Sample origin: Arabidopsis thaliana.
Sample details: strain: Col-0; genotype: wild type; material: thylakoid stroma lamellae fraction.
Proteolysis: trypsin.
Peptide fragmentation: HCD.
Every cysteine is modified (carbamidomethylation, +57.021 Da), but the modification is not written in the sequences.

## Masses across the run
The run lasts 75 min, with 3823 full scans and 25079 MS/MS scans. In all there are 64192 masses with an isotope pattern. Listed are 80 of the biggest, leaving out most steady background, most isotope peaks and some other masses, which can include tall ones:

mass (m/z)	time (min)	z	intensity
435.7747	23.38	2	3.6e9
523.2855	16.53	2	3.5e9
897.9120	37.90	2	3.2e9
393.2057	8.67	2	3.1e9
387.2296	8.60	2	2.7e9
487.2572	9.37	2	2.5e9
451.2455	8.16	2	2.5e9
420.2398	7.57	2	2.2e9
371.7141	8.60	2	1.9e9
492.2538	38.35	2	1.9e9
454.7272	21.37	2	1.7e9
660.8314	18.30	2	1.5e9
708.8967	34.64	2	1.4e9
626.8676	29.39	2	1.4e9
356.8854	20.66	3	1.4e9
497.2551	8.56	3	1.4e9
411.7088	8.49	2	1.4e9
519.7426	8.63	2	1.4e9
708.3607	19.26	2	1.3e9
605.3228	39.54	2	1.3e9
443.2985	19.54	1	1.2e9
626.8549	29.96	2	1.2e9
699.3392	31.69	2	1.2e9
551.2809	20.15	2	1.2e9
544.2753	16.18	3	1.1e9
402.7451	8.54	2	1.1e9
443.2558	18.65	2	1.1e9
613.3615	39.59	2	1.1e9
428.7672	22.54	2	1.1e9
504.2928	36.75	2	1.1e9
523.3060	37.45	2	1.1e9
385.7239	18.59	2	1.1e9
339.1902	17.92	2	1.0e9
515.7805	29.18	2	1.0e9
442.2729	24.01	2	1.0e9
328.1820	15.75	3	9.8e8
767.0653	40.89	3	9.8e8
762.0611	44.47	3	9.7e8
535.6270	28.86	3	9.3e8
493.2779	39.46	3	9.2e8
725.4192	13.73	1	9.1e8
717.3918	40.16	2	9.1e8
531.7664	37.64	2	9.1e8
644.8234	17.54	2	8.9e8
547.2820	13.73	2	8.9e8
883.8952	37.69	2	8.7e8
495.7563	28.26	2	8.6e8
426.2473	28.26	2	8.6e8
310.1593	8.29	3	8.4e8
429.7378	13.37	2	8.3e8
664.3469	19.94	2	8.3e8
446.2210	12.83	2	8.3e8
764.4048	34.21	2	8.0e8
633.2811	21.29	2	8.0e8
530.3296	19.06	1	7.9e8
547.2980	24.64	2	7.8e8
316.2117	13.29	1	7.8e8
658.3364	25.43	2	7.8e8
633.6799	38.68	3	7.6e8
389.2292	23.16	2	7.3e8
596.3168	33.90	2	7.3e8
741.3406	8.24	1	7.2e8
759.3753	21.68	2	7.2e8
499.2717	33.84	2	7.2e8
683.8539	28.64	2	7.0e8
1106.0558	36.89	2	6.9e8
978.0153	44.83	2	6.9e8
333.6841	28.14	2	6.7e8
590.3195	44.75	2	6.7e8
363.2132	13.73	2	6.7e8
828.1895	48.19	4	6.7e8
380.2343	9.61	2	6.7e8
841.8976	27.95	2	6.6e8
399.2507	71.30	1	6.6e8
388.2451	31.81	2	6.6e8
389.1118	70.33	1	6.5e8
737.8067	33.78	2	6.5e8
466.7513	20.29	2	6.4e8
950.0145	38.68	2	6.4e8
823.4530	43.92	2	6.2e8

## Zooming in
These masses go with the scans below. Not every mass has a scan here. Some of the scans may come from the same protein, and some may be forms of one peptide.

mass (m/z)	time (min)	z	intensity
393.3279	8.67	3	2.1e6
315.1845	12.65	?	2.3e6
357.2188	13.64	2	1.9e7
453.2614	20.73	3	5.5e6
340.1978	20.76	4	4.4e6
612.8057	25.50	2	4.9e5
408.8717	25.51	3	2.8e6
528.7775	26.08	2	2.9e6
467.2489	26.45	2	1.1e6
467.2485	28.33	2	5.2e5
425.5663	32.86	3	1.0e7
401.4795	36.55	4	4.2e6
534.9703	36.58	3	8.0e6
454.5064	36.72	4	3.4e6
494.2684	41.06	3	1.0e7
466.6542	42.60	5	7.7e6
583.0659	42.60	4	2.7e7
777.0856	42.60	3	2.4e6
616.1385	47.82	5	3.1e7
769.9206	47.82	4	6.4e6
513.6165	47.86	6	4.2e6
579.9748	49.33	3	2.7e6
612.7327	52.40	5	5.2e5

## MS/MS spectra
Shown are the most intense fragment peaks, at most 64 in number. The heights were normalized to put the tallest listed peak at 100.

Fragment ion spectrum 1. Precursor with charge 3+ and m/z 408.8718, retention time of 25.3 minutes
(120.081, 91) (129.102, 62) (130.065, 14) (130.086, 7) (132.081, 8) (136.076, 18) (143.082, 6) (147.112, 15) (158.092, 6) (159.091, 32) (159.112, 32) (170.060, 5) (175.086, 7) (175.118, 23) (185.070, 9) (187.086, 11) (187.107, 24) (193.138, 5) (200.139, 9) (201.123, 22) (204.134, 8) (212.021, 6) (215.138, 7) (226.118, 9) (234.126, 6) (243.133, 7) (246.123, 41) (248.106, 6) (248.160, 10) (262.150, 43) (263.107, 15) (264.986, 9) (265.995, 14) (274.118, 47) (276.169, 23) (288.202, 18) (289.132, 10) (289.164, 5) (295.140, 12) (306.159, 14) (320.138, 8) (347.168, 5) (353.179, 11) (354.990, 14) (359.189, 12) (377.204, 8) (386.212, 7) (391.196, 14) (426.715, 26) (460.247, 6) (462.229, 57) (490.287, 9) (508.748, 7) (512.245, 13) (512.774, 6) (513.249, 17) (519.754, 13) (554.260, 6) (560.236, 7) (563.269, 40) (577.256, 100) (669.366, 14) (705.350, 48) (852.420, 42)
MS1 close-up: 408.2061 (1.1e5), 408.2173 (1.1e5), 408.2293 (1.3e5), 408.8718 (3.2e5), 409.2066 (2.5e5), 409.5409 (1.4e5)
Best match: VSWFKN[+0.9840]AESR
ID confidence: very strong
Ion assignments: 120.08: imm. F, 158.09: y1-NH3, 159.09: imm. W, 159.11: a2, 175.12: y1, 187.11: b2, 246.12: internal SW-CO, 262.15: y2, 274.12: internal SW, 276.17: internal FK, 289.13: y5++, 353.18: y6++, 391.20: y3, 426.72: y7++, 462.23: y4, 519.75: y8++, 554.26: y9-H2O++, 563.27: y9++, 577.26: y5, 705.35: y6, 852.42: y7

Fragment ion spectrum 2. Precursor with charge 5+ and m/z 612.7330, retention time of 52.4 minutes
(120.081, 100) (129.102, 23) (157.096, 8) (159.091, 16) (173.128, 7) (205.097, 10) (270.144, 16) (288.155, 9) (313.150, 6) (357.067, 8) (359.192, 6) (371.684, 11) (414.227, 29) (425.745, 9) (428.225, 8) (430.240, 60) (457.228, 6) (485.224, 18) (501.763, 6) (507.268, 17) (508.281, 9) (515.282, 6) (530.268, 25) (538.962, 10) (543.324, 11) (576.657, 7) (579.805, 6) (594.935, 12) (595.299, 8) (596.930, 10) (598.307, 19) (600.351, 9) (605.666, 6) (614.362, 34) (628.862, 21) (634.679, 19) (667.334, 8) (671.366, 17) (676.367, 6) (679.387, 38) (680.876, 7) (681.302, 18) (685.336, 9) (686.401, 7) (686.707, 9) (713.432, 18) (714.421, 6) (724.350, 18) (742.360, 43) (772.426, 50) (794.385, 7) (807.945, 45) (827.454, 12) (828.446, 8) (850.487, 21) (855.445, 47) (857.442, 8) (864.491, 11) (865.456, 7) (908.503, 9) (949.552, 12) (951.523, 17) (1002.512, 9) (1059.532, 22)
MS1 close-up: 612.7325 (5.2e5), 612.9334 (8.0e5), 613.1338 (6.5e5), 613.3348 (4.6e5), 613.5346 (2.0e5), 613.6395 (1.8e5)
Best match: LN[-17.0265]HHLSGLFGVSSLAWTGHLVHVAIPASR
ID confidence: moderate
Ion assignments: 120.08: imm. F, 129.10: internal GV-CO, 157.10: internal GV, 159.09: imm. W, 205.10: internal FG, 270.14: internal SSL-H2O, 288.16: internal SSL, 359.19: internal SSLA, 371.68: b7++, 425.75: y8++, 428.23: b8++, 430.24: y4, 457.23: a4, 485.22: b4, 501.76: b9++, 515.28: y14+++, 530.27: b10++, 538.96: y15+++, 543.32: y5, 576.66: y16+++, 579.81: b11++, 598.31: b5, 600.35: y11++, 605.67: y17+++, 614.36: y6, 628.86: y12++, 634.68: y18+++, 667.33: b6-H2O, 679.39: y13++, 685.34: b6, 686.71: y20+++, 713.43: y7, 724.35: b7-H2O, 742.36: b7, 772.43: y14++, 807.95: y15++, 827.45: a8, 850.49: y8, 855.45: b8, 864.49: y16++, 949.55: y9, 951.52: y18++, 1002.51: b9, 1059.53: b10

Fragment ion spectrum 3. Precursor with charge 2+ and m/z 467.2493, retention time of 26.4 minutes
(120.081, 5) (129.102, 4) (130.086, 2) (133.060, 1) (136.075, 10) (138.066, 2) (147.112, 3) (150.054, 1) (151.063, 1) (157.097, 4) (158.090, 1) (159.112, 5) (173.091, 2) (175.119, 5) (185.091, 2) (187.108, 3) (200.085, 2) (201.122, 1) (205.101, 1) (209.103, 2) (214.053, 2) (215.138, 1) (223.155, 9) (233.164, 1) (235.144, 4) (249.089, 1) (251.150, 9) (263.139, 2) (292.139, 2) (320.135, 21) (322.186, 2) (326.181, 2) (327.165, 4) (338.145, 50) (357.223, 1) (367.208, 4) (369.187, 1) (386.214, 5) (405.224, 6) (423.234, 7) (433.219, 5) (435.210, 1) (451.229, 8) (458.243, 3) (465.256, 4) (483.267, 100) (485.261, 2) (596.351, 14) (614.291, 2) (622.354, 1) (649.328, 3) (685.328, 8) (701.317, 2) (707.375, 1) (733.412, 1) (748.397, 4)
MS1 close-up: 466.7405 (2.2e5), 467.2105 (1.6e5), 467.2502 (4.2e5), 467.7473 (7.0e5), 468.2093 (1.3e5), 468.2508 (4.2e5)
Best match: EAHIPPGGR
ID confidence: very strong
Ion assignments: 158.09: y1-NH3, 173.09: a2, 175.12: y1, 209.10: internal AH, 223.16: internal HI-CO, 251.15: internal HI, 320.14: b3-H2O, 322.19: internal AHI, 338.15: b3, 367.21: y7++, 369.19: y4-NH3, 386.21: y4, 423.23: a4, 433.22: b4-H2O, 451.23: b4, 458.24: p-H2O++, 483.27: y5, 596.35: y6, 733.41: y7

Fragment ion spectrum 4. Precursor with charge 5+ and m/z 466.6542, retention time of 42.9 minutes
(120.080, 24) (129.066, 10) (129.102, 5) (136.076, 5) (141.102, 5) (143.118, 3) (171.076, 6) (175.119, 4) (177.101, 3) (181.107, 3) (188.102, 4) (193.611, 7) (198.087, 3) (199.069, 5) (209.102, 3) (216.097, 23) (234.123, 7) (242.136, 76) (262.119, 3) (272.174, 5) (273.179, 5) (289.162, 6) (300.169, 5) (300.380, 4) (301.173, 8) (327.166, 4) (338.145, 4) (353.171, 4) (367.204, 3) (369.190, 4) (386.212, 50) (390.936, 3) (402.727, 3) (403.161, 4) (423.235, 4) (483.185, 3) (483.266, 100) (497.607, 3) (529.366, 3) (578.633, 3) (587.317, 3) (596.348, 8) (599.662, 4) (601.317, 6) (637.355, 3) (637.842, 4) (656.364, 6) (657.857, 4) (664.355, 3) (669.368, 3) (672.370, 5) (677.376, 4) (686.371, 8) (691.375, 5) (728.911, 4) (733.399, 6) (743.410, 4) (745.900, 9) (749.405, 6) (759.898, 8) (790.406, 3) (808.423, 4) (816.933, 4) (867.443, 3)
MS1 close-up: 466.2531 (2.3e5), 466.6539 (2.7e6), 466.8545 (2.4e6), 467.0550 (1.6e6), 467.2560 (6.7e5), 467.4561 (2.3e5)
Compared with scan 3, the neutral mass is about 1395.75 Da heavier. Shared peaks include scan 3's y1, y4, y5, y6, y7 and y7++.
Best match: TNFGIGHSIKDLLEAHIPPGGR
ID confidence: very strong
Ion assignments: 120.08: imm. F, 175.12: y1, 181.11: internal AH-CO, 188.10: a2, 193.61: y4++, 198.09: b2-H2O, 199.07: b2-NH3, 209.10: internal AH, 216.10: b2, 234.12: internal NF-CO, 242.14: y5++, 262.12: internal NF, 289.16: y3, 338.15: internal EAH, 367.20: y7++, 369.19: y4-NH3, 386.21: y4, 402.73: y8++, 403.16: b4-NH3, 483.27: y5, 578.63: b16+++, 596.35: y6, 599.66: y17+++, 637.36: y18+++, 637.84: y12++, 656.36: y19+++, 733.40: y7, 743.41: y21+++, 790.41: b15-NH3++, 867.44: b16++

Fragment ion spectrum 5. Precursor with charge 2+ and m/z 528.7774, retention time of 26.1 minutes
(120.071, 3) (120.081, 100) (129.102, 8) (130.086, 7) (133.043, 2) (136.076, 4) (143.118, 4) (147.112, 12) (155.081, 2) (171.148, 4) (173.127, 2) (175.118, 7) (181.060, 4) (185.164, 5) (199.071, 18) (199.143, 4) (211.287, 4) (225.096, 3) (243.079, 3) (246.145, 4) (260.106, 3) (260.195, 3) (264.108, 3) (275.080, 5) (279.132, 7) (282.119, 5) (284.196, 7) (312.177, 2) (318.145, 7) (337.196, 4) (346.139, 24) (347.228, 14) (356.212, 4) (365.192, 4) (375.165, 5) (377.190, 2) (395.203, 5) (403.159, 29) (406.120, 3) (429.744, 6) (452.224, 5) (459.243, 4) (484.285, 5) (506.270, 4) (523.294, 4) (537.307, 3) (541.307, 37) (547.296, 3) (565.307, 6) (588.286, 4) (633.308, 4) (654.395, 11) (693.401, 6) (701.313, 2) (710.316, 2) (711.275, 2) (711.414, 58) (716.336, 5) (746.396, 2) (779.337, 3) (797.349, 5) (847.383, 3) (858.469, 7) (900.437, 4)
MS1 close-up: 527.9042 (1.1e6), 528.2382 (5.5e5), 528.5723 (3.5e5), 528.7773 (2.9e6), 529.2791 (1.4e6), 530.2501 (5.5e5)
Best match: TN[-17.0265]FGIGHSIK
ID confidence: moderate
Ion assignments: 120.08: imm. F, 129.10: y1-H2O, 130.09: y1-NH3, 147.11: y1, 181.06: b2-H2O, 199.07: b2, 225.10: internal HS, 260.20: y2, 264.11: internal GHS-H2O, 282.12: internal GHS, 318.15: a3, 346.14: b3, 347.23: y3, 356.21: y7++, 365.19: internal GIGH, 375.17: a4, 395.20: internal IGHS, 403.16: b4, 429.74: y8++, 484.29: y4, 523.29: y5-H2O, 541.31: y5, 654.40: y6, 693.40: y7-H2O, 710.32: b7, 711.41: y7, 779.34: b8-H2O, 797.35: b8, 858.47: y8

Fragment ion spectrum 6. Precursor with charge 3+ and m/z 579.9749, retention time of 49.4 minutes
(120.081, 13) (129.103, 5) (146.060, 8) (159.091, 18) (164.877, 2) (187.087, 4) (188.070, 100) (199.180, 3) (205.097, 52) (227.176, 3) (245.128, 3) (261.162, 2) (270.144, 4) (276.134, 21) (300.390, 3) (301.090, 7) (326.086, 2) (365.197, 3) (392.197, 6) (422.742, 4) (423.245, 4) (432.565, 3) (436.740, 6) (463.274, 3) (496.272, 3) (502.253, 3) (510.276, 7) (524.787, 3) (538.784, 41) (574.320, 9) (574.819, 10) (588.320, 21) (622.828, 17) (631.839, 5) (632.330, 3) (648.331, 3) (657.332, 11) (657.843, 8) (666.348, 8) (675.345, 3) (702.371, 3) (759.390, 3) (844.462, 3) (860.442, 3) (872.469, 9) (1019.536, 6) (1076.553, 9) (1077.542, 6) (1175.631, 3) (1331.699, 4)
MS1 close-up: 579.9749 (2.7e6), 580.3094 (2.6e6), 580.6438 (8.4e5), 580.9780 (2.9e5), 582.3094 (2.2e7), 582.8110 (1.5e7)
Best match: LNHHLSGLFGVSSLAW
ID confidence: very strong
Ion assignments: 120.08: imm. F, 159.09: imm. W, 187.09: y1-H2O, 205.10: y1, 261.16: internal LF, 276.13: y2, 365.20: b3, 436.74: b8++, 502.25: b4, 510.28: b9++, 538.78: b10++, 588.32: b11++, 622.83: b12-H2O++, 631.84: b12++, 666.35: b13-H2O++, 675.35: b13++, 702.37: b6, 759.39: b7, 872.47: b8, 1019.54: b9, 1076.55: b10, 1175.63: b11, 1331.70: b13-H2O

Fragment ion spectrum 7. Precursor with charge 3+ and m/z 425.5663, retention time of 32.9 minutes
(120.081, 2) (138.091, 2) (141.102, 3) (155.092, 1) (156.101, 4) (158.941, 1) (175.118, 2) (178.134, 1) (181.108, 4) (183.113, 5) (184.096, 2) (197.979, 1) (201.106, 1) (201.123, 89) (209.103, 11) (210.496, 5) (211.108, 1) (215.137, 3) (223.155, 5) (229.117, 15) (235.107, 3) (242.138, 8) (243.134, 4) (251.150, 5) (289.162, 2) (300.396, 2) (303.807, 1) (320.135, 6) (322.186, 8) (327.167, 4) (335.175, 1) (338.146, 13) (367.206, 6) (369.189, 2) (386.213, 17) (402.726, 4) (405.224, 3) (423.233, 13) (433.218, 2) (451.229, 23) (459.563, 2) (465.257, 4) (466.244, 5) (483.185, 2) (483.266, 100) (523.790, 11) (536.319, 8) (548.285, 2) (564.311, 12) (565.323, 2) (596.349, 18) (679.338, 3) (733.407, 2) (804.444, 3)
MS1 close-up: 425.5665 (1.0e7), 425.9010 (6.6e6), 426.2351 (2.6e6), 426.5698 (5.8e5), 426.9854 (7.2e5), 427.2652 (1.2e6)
Relative to scan 3, this peptide measures about 341.19 Da heavier. The peaks in common include that scan's y1, y4, y5, y6, y7 and y7++. Shifted by that mass: that scan's b3 to 679.34 (b6 here).
Best match: DLLEAHIPPGGR
ID confidence: very strong
Ion assignments: 175.12: y1, 181.11: internal AH-CO, 201.12: a2, 209.10: internal AH, 211.11: b2-H2O, 215.14: internal LE-CO, 223.16: internal HI-CO, 229.12: b2, 242.14: y5++, 243.13: internal LE, 251.15: internal HI, 289.16: y3, 320.14: internal EAH-H2O, 322.19: internal AHI, 338.15: internal EAH, 367.21: y7++, 369.19: y4-NH3, 386.21: y4, 402.73: y8++, 451.23: internal LEAH, 466.24: y5-NH3, 483.27: y5, 523.79: y10++, 596.35: y6, 679.34: b6, 733.41: y7, 804.44: y8

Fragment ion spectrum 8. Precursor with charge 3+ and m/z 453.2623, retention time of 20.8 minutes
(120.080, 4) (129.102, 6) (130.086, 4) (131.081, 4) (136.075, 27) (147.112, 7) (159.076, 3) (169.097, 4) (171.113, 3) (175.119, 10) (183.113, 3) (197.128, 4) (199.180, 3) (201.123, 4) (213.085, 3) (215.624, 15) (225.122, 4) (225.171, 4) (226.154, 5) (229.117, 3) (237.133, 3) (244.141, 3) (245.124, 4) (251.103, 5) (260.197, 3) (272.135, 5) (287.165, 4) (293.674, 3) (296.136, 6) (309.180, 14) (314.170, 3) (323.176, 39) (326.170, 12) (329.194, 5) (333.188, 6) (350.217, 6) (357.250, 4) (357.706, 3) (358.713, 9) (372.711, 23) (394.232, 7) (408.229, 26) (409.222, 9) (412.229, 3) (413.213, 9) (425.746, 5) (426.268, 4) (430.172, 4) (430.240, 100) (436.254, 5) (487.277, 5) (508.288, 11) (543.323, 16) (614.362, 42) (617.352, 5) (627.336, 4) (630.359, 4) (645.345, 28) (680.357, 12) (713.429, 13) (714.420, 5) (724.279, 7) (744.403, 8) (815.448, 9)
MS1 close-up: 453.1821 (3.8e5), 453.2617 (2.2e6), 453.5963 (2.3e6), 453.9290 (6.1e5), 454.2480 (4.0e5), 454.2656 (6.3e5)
Best match: TGHLVHVAIPASR
ID confidence: very strong
Ion assignments: 131.08: a2, 159.08: b2, 169.10: internal PA, 171.11: internal VA, 175.12: y1, 215.62: y4++, 237.13: internal VH, 244.14: y2-H2O, 245.12: y2-NH3, 296.14: b3, 314.17: b6-H2O++, 323.18: b6++, 333.19: y3, 350.22: internal HLV, 372.71: b7++, 408.23: b8++, 409.22: b4, 412.23: y4-H2O, 413.21: y4-NH3, 425.75: y8++, 430.24: y4, 487.28: internal HLVH, 508.29: b5, 543.32: y5, 614.36: y6, 617.35: a6, 627.34: b6-H2O, 645.35: b6, 713.43: y7, 815.45: b8

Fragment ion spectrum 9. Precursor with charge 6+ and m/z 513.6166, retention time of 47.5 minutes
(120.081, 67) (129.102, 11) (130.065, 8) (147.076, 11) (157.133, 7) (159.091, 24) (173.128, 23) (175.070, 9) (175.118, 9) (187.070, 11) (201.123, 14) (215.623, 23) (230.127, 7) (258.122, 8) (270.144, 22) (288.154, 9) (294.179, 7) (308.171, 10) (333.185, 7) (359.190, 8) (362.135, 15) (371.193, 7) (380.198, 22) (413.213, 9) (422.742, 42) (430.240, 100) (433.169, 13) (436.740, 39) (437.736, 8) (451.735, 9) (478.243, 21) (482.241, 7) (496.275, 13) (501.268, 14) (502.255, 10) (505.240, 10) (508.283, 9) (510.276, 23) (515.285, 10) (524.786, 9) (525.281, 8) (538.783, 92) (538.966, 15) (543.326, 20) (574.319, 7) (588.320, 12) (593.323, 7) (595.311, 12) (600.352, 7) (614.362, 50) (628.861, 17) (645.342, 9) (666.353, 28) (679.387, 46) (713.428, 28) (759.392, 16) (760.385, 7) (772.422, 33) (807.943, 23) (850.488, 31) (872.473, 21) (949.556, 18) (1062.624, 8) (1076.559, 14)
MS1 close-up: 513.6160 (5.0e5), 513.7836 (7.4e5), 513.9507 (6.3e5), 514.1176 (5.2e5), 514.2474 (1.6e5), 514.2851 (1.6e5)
Relative to scan 6, the neutral mass is about 1338.75 Da heavier. Shared peaks include that scan's b4, b7, b8, b8++, b9++, b10, b10++ and b11++.
Best match: LNHHLSGLFGVSSLAWTGHLVHVAIPASR
ID confidence: very strong
Ion assignments: 120.08: imm. F, 147.08: internal SS-CO, 159.09: imm. W, 173.13: internal LS-CO, 175.07: internal SS, 175.12: y1, 201.12: internal LS, 215.62: y4++, 230.13: internal AW-CO, 258.12: internal AW, 270.14: internal SSL-H2O, 288.15: internal SSL, 308.17: b5++, 333.19: y3, 359.19: internal SSLA, 371.19: b7-H2O++, 380.20: b7++, 413.21: y4-NH3, 430.24: y4, 436.74: b8++, 501.27: b9-H2O++, 502.26: b4, 510.28: b9++, 515.29: y14+++, 538.78: b10++, 538.97: y15+++, 543.33: y5, 588.32: b11++, 600.35: y11++, 614.36: y6, 628.86: y12++, 666.35: b13-H2O++, 679.39: y13++, 713.43: y7, 759.39: b7, 772.42: y14++, 807.94: y15++, 850.49: y8, 872.47: b8, 949.56: y9, 1076.56: b10

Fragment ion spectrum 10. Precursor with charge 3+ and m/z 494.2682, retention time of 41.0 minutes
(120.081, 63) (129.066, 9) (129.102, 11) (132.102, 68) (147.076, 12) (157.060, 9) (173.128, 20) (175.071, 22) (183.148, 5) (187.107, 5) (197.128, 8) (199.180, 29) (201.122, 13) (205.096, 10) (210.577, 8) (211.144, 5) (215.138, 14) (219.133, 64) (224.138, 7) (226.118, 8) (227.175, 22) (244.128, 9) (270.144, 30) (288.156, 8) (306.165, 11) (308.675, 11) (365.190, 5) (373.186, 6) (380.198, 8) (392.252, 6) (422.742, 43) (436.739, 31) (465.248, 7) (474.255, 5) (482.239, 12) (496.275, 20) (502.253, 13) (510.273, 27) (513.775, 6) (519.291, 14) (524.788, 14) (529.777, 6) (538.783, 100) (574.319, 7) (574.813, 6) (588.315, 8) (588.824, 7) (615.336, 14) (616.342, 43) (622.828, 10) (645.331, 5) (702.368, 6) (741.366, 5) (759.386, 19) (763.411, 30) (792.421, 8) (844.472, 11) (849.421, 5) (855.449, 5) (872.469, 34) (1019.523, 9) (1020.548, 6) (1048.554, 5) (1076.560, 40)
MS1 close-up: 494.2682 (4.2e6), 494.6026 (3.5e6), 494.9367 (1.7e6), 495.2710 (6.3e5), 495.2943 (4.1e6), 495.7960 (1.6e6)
Against scan 6, the neutral mass is about 257.12 Da lighter. Shared peaks include scan 6's b6, b7, b8, b8++, b9++, b10, b10++ and b11++.
Best match: LNHHLSGLFGVSSL
ID confidence: very strong
Ion assignments: 120.08: imm. F, 132.10: y1, 147.08: internal SS-CO, 157.06: internal SS-H2O, 175.07: internal SS, 187.11: internal VS, 201.12: y2-H2O, 205.10: internal FG, 219.13: y2, 226.12: internal GVS-H2O, 244.13: internal GVS, 288.16: y3-H2O, 306.17: y3, 365.19: b3, 380.20: b7++, 436.74: b8++, 474.26: a4, 502.25: b4, 510.27: b9++, 529.78: b10-H2O++, 538.78: b10++, 588.32: b11++, 615.34: b5, 622.83: b12-H2O++, 702.37: b6, 759.39: b7, 844.47: a8, 855.45: b8-NH3, 872.47: b8, 1076.56: b10

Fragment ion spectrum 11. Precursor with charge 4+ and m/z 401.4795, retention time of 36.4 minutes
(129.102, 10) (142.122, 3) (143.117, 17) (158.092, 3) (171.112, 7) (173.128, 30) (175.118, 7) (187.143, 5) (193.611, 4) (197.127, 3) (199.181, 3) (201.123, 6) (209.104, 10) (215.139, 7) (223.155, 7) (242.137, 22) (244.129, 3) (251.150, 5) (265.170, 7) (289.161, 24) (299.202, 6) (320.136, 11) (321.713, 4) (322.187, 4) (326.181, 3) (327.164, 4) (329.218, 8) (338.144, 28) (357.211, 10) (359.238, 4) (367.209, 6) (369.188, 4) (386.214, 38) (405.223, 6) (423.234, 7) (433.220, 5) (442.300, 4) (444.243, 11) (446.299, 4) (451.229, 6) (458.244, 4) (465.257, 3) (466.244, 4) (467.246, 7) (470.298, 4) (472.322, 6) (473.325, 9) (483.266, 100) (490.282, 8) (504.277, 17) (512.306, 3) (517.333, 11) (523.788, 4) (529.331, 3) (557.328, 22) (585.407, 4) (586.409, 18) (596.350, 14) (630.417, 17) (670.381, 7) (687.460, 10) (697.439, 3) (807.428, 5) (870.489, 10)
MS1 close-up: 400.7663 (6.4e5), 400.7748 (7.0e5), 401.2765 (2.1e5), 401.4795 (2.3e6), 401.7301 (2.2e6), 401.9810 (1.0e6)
Compared with scan 7, the neutral mass is about 328.21 Da heavier. The peaks in common include scan 7's y1, y3, y4, y5, y5++, y6, y7++ and y10++. Shifted by that mass: that scan's b2 to 557.33 (b5 here).
Best match: SIKDLLEAHIPPGGR
ID confidence: very strong
Ion assignments: 158.09: y1-NH3, 173.13: a2, 175.12: y1, 193.61: y4++, 201.12: b2, 209.10: internal AH, 223.16: internal HI-CO, 242.14: y5++, 244.13: internal KD, 251.15: internal HI, 289.16: y3, 320.14: internal EAH-H2O, 322.19: internal AHI, 329.22: b3, 338.14: internal EAH, 357.21: internal IKD, 367.21: y7++, 369.19: y4-NH3, 386.21: y4, 444.24: b4, 451.23: internal LEAH, 458.24: y9-H2O++, 466.24: y5-NH3, 467.25: y9++, 470.30: internal IKDL, 483.27: y5, 504.28: b9++, 523.79: y10++, 529.33: a5, 557.33: b5, 596.35: y6, 870.49: b8

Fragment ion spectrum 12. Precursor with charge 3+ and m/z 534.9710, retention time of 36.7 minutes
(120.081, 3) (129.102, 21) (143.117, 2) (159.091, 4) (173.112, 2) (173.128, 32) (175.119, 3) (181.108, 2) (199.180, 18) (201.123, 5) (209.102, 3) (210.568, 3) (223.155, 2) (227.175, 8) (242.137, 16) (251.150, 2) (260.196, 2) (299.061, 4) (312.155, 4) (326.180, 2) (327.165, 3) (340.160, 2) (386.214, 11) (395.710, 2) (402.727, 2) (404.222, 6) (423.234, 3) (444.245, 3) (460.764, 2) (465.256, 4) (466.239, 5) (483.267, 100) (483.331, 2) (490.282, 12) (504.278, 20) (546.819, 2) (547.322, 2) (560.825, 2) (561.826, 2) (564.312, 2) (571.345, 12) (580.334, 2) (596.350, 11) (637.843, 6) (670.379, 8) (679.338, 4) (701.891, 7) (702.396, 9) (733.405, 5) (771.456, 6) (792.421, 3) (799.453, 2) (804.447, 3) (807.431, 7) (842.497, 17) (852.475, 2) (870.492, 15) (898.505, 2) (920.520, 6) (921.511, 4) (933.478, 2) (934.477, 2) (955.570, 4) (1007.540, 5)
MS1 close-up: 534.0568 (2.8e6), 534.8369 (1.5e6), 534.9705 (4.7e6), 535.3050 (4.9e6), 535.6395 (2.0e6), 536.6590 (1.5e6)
The same neutral mass as scan 11, at another charge and at about the same time. Recurring here: scan 11's b4, b8, b9++, y1, y4, y5, y5++ and y6.
Best match: SIKDLLEAHIPPGGR
ID confidence: very strong
Ion assignments: 173.13: a2, 175.12: y1, 181.11: internal AH-CO, 199.18: internal LL-CO, 201.12: b2, 209.10: internal AH, 223.16: internal HI-CO, 227.18: internal LL, 242.14: y5++, 251.15: internal HI, 386.21: y4, 402.73: y8++, 444.25: b4, 466.24: y5-NH3, 483.27: y5, 504.28: b9++, 560.83: b10++, 580.33: y11++, 596.35: y6, 637.84: y12++, 701.89: y13++, 702.40: y13++ isotope, 733.41: y7, 771.46: a7, 799.45: b7, 804.45: y8, 842.50: a8, 852.48: b8-H2O, 870.49: b8, 933.48: y9, 934.48: y9 isotope, 1007.54: b9

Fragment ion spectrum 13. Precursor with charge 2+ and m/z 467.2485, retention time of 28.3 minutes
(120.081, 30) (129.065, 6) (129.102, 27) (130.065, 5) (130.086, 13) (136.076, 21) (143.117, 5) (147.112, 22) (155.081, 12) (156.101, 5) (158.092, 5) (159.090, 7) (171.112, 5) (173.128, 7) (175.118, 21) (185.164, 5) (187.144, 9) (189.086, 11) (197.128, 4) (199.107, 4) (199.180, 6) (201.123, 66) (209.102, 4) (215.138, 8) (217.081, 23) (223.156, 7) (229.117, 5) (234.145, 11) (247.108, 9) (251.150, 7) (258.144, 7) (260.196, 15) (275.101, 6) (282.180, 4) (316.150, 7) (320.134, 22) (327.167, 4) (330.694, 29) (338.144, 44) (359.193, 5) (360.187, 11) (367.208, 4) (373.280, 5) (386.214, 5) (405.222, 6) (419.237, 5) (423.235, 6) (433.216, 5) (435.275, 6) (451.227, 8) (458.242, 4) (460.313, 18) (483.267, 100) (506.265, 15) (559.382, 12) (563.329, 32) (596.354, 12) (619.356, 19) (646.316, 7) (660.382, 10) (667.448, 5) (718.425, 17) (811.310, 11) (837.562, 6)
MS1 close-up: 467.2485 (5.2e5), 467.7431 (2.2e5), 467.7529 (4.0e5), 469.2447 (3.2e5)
Same precursor as scan 3, but 2 min later. Shared peaks include that scan's b3, b4, y1, y4, y5, y6 and y7++.
Best match: EAHIPPGGR
ID confidence: very strong
Ion assignments: 158.09: y1-NH3, 175.12: y1, 320.13: b3-H2O, 338.14: b3, 367.21: y7++, 386.21: y4, 419.24: internal AHIP, 423.24: a4, 433.22: b4-H2O, 451.23: b4, 458.24: p-H2O++, 483.27: y5, 596.35: y6

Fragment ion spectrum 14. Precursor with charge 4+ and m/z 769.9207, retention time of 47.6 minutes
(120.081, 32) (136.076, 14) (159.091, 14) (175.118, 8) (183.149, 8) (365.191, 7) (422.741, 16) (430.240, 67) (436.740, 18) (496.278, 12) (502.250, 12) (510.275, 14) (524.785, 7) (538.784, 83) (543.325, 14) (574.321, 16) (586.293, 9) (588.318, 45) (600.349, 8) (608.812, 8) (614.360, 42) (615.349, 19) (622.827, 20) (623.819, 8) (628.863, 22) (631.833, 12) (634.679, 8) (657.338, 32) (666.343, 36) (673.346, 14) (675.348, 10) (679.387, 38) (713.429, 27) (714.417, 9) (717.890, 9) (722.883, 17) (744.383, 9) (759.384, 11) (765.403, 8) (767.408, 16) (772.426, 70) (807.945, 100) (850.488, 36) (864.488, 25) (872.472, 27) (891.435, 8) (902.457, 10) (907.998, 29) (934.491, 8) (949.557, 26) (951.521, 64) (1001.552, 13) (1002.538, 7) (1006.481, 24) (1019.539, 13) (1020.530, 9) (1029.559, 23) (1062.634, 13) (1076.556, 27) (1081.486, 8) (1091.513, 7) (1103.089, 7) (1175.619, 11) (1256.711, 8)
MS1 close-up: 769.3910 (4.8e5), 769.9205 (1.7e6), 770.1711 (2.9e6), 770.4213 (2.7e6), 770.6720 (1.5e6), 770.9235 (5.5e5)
The same neutral mass as scan 9, in a different charge state and at about the same time. The peaks in common include that scan's y7, y8, y9, y11++, y12++, y13++, y14++ and y15++.
Best match: LNHHLSGLFGVSSLAWTGHLVHVAIPASR
ID confidence: very strong
Ion assignments: 120.08: imm. F, 159.09: imm. W, 175.12: y1, 365.19: b3, 430.24: y4, 436.74: b8++, 502.25: b4, 510.28: b9++, 538.78: b10++, 543.33: y5, 588.32: b11++, 600.35: y11++, 614.36: y6, 622.83: b12-H2O++, 628.86: y12++, 631.83: b12++, 634.68: y18+++, 666.34: b13-H2O++, 675.35: b13++, 679.39: y13++, 713.43: y7, 722.88: b14-H2O++, 759.38: b7, 767.41: b15++, 772.43: y14++, 807.95: y15++, 850.49: y8, 864.49: y16++, 872.47: b8, 902.46: b17-NH3++, 908.00: y17++, 949.56: y9, 951.52: y18++, 1019.54: b9, 1029.56: y20++, 1062.63: y10, 1076.56: b10, 1103.09: y21++, 1175.62: b11, 1256.71: y12

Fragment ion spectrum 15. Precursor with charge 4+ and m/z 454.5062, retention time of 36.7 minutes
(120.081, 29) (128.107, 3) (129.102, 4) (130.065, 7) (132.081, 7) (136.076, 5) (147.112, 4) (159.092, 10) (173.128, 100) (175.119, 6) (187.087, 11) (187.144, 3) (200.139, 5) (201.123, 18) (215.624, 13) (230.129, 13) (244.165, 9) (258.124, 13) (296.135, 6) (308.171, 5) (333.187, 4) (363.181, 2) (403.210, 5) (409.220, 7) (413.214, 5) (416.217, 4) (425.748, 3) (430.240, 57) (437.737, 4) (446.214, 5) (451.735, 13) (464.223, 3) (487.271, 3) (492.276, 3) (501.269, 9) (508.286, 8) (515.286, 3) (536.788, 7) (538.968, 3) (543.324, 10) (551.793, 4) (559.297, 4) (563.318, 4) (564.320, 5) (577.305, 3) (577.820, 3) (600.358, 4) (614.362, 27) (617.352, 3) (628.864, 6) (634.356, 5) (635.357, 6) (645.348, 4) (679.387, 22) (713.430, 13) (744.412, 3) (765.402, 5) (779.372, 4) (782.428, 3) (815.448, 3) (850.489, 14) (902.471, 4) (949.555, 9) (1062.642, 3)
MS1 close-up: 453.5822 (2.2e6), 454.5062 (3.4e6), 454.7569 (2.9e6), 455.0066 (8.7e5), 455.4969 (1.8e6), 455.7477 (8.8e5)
Relative to scan 8, the neutral mass is about 457.23 Da heavier. Recurring here: that scan's y1, y3, y4, y4++, y5, y6, y7 and y8++. Moved by the same mass, divided by the ion's charge: scan 8's b6++ to 551.79 (b10++ here).
Best match: SLAWTGHLVHVAIPASR
ID confidence: very strong
Ion assignments: 159.09: imm. W, 173.13: a2, 175.12: y1, 201.12: b2, 215.62: y4++, 230.13: internal AW-CO, 244.17: a3, 258.12: internal AW, 296.14: internal TGH, 308.17: internal GHL, 333.19: y3, 409.22: internal TGHL, 413.21: y4-NH3, 425.75: y8++, 430.24: y4, 515.29: y14+++, 538.97: y15+++, 543.32: y5, 551.79: b10++, 600.36: y11++, 614.36: y6, 628.86: y12++, 679.39: y13++, 713.43: y7, 850.49: y8, 949.56: y9, 1062.64: y10

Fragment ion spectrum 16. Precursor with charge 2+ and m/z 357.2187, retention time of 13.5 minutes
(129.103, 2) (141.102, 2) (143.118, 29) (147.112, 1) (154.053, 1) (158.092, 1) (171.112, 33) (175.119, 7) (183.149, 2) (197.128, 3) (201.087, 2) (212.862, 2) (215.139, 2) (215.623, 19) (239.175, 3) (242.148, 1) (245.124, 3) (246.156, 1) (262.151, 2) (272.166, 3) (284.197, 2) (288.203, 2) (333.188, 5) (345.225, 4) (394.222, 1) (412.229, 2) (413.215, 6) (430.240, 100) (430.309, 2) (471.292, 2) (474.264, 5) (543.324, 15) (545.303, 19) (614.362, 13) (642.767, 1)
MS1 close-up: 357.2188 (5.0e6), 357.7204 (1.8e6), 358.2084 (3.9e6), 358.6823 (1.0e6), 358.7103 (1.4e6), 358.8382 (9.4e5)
Compared with scan 8, this peptide measures about 644.34 Da lighter. Shared peaks include that scan's y1, y3, y4, y4++, y5 and y6.
Best match: VAIPASR
ID confidence: very strong
Ion assignments: 143.12: a2, 158.09: y1-NH3, 171.11: b2, 175.12: y1, 215.62: y4++, 245.12: y2-NH3, 262.15: y2, 272.17: y5++, 284.20: b3, 333.19: y3, 412.23: y4-H2O, 413.22: y4-NH3, 430.24: y4, 543.32: y5, 614.36: y6

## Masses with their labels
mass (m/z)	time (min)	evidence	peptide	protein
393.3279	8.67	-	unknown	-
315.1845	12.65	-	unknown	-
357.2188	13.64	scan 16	VAIPASR	psaB
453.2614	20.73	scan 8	TGHLVHVAIPASR	psaB
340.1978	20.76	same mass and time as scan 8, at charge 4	TGHLVHVAIPASR	psaB
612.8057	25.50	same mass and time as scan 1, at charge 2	VSWFKN[+0.9840]AESR	psaB
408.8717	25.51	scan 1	VSWFKN[+0.9840]AESR	psaB
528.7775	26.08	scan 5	TN[-17.0265]FGIGHSIK (uncertain)	psaB, if the peptide is right
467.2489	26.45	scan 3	EAHIPPGGR	psaB
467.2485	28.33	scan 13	EAHIPPGGR	psaB
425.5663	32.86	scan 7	DLLEAHIPPGGR	psaB
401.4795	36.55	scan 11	SIKDLLEAHIPPGGR	psaB
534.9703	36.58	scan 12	SIKDLLEAHIPPGGR	psaB
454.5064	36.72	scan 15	SLAWTGHLVHVAIPASR	psaB
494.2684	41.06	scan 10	LNHHLSGLFGVSSL	psaB
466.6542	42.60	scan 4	TNFGIGHSIKDLLEAHIPPGGR	psaB
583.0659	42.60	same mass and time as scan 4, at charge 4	TNFGIGHSIKDLLEAHIPPGGR	psaB
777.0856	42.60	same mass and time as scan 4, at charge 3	TNFGIGHSIKDLLEAHIPPGGR	psaB
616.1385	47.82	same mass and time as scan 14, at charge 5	LNHHLSGLFGVSSLAWTGHLVHVAIPASR	psaB
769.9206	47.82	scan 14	LNHHLSGLFGVSSLAWTGHLVHVAIPASR	psaB
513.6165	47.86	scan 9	LNHHLSGLFGVSSLAWTGHLVHVAIPASR	psaB
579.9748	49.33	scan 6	LNHHLSGLFGVSSLAW	psaB
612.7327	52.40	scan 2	LN[-17.0265]HHLSGLFGVSSLAWTGHLVHVAIPASR (uncertain)	psaB, if the peptide is right

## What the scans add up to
- Scans 1, 3, 4, 6, 7, 8, 9, 10, 11, 12, 13, 14, 15 and 16: 11 peptides of Photosystem I P700 chlorophyll a apoprotein A2 (psaB, P56767). These scans cover residues 165-203 and 293-314 of its 734 residues. Scans 2 and 5 may belong here too.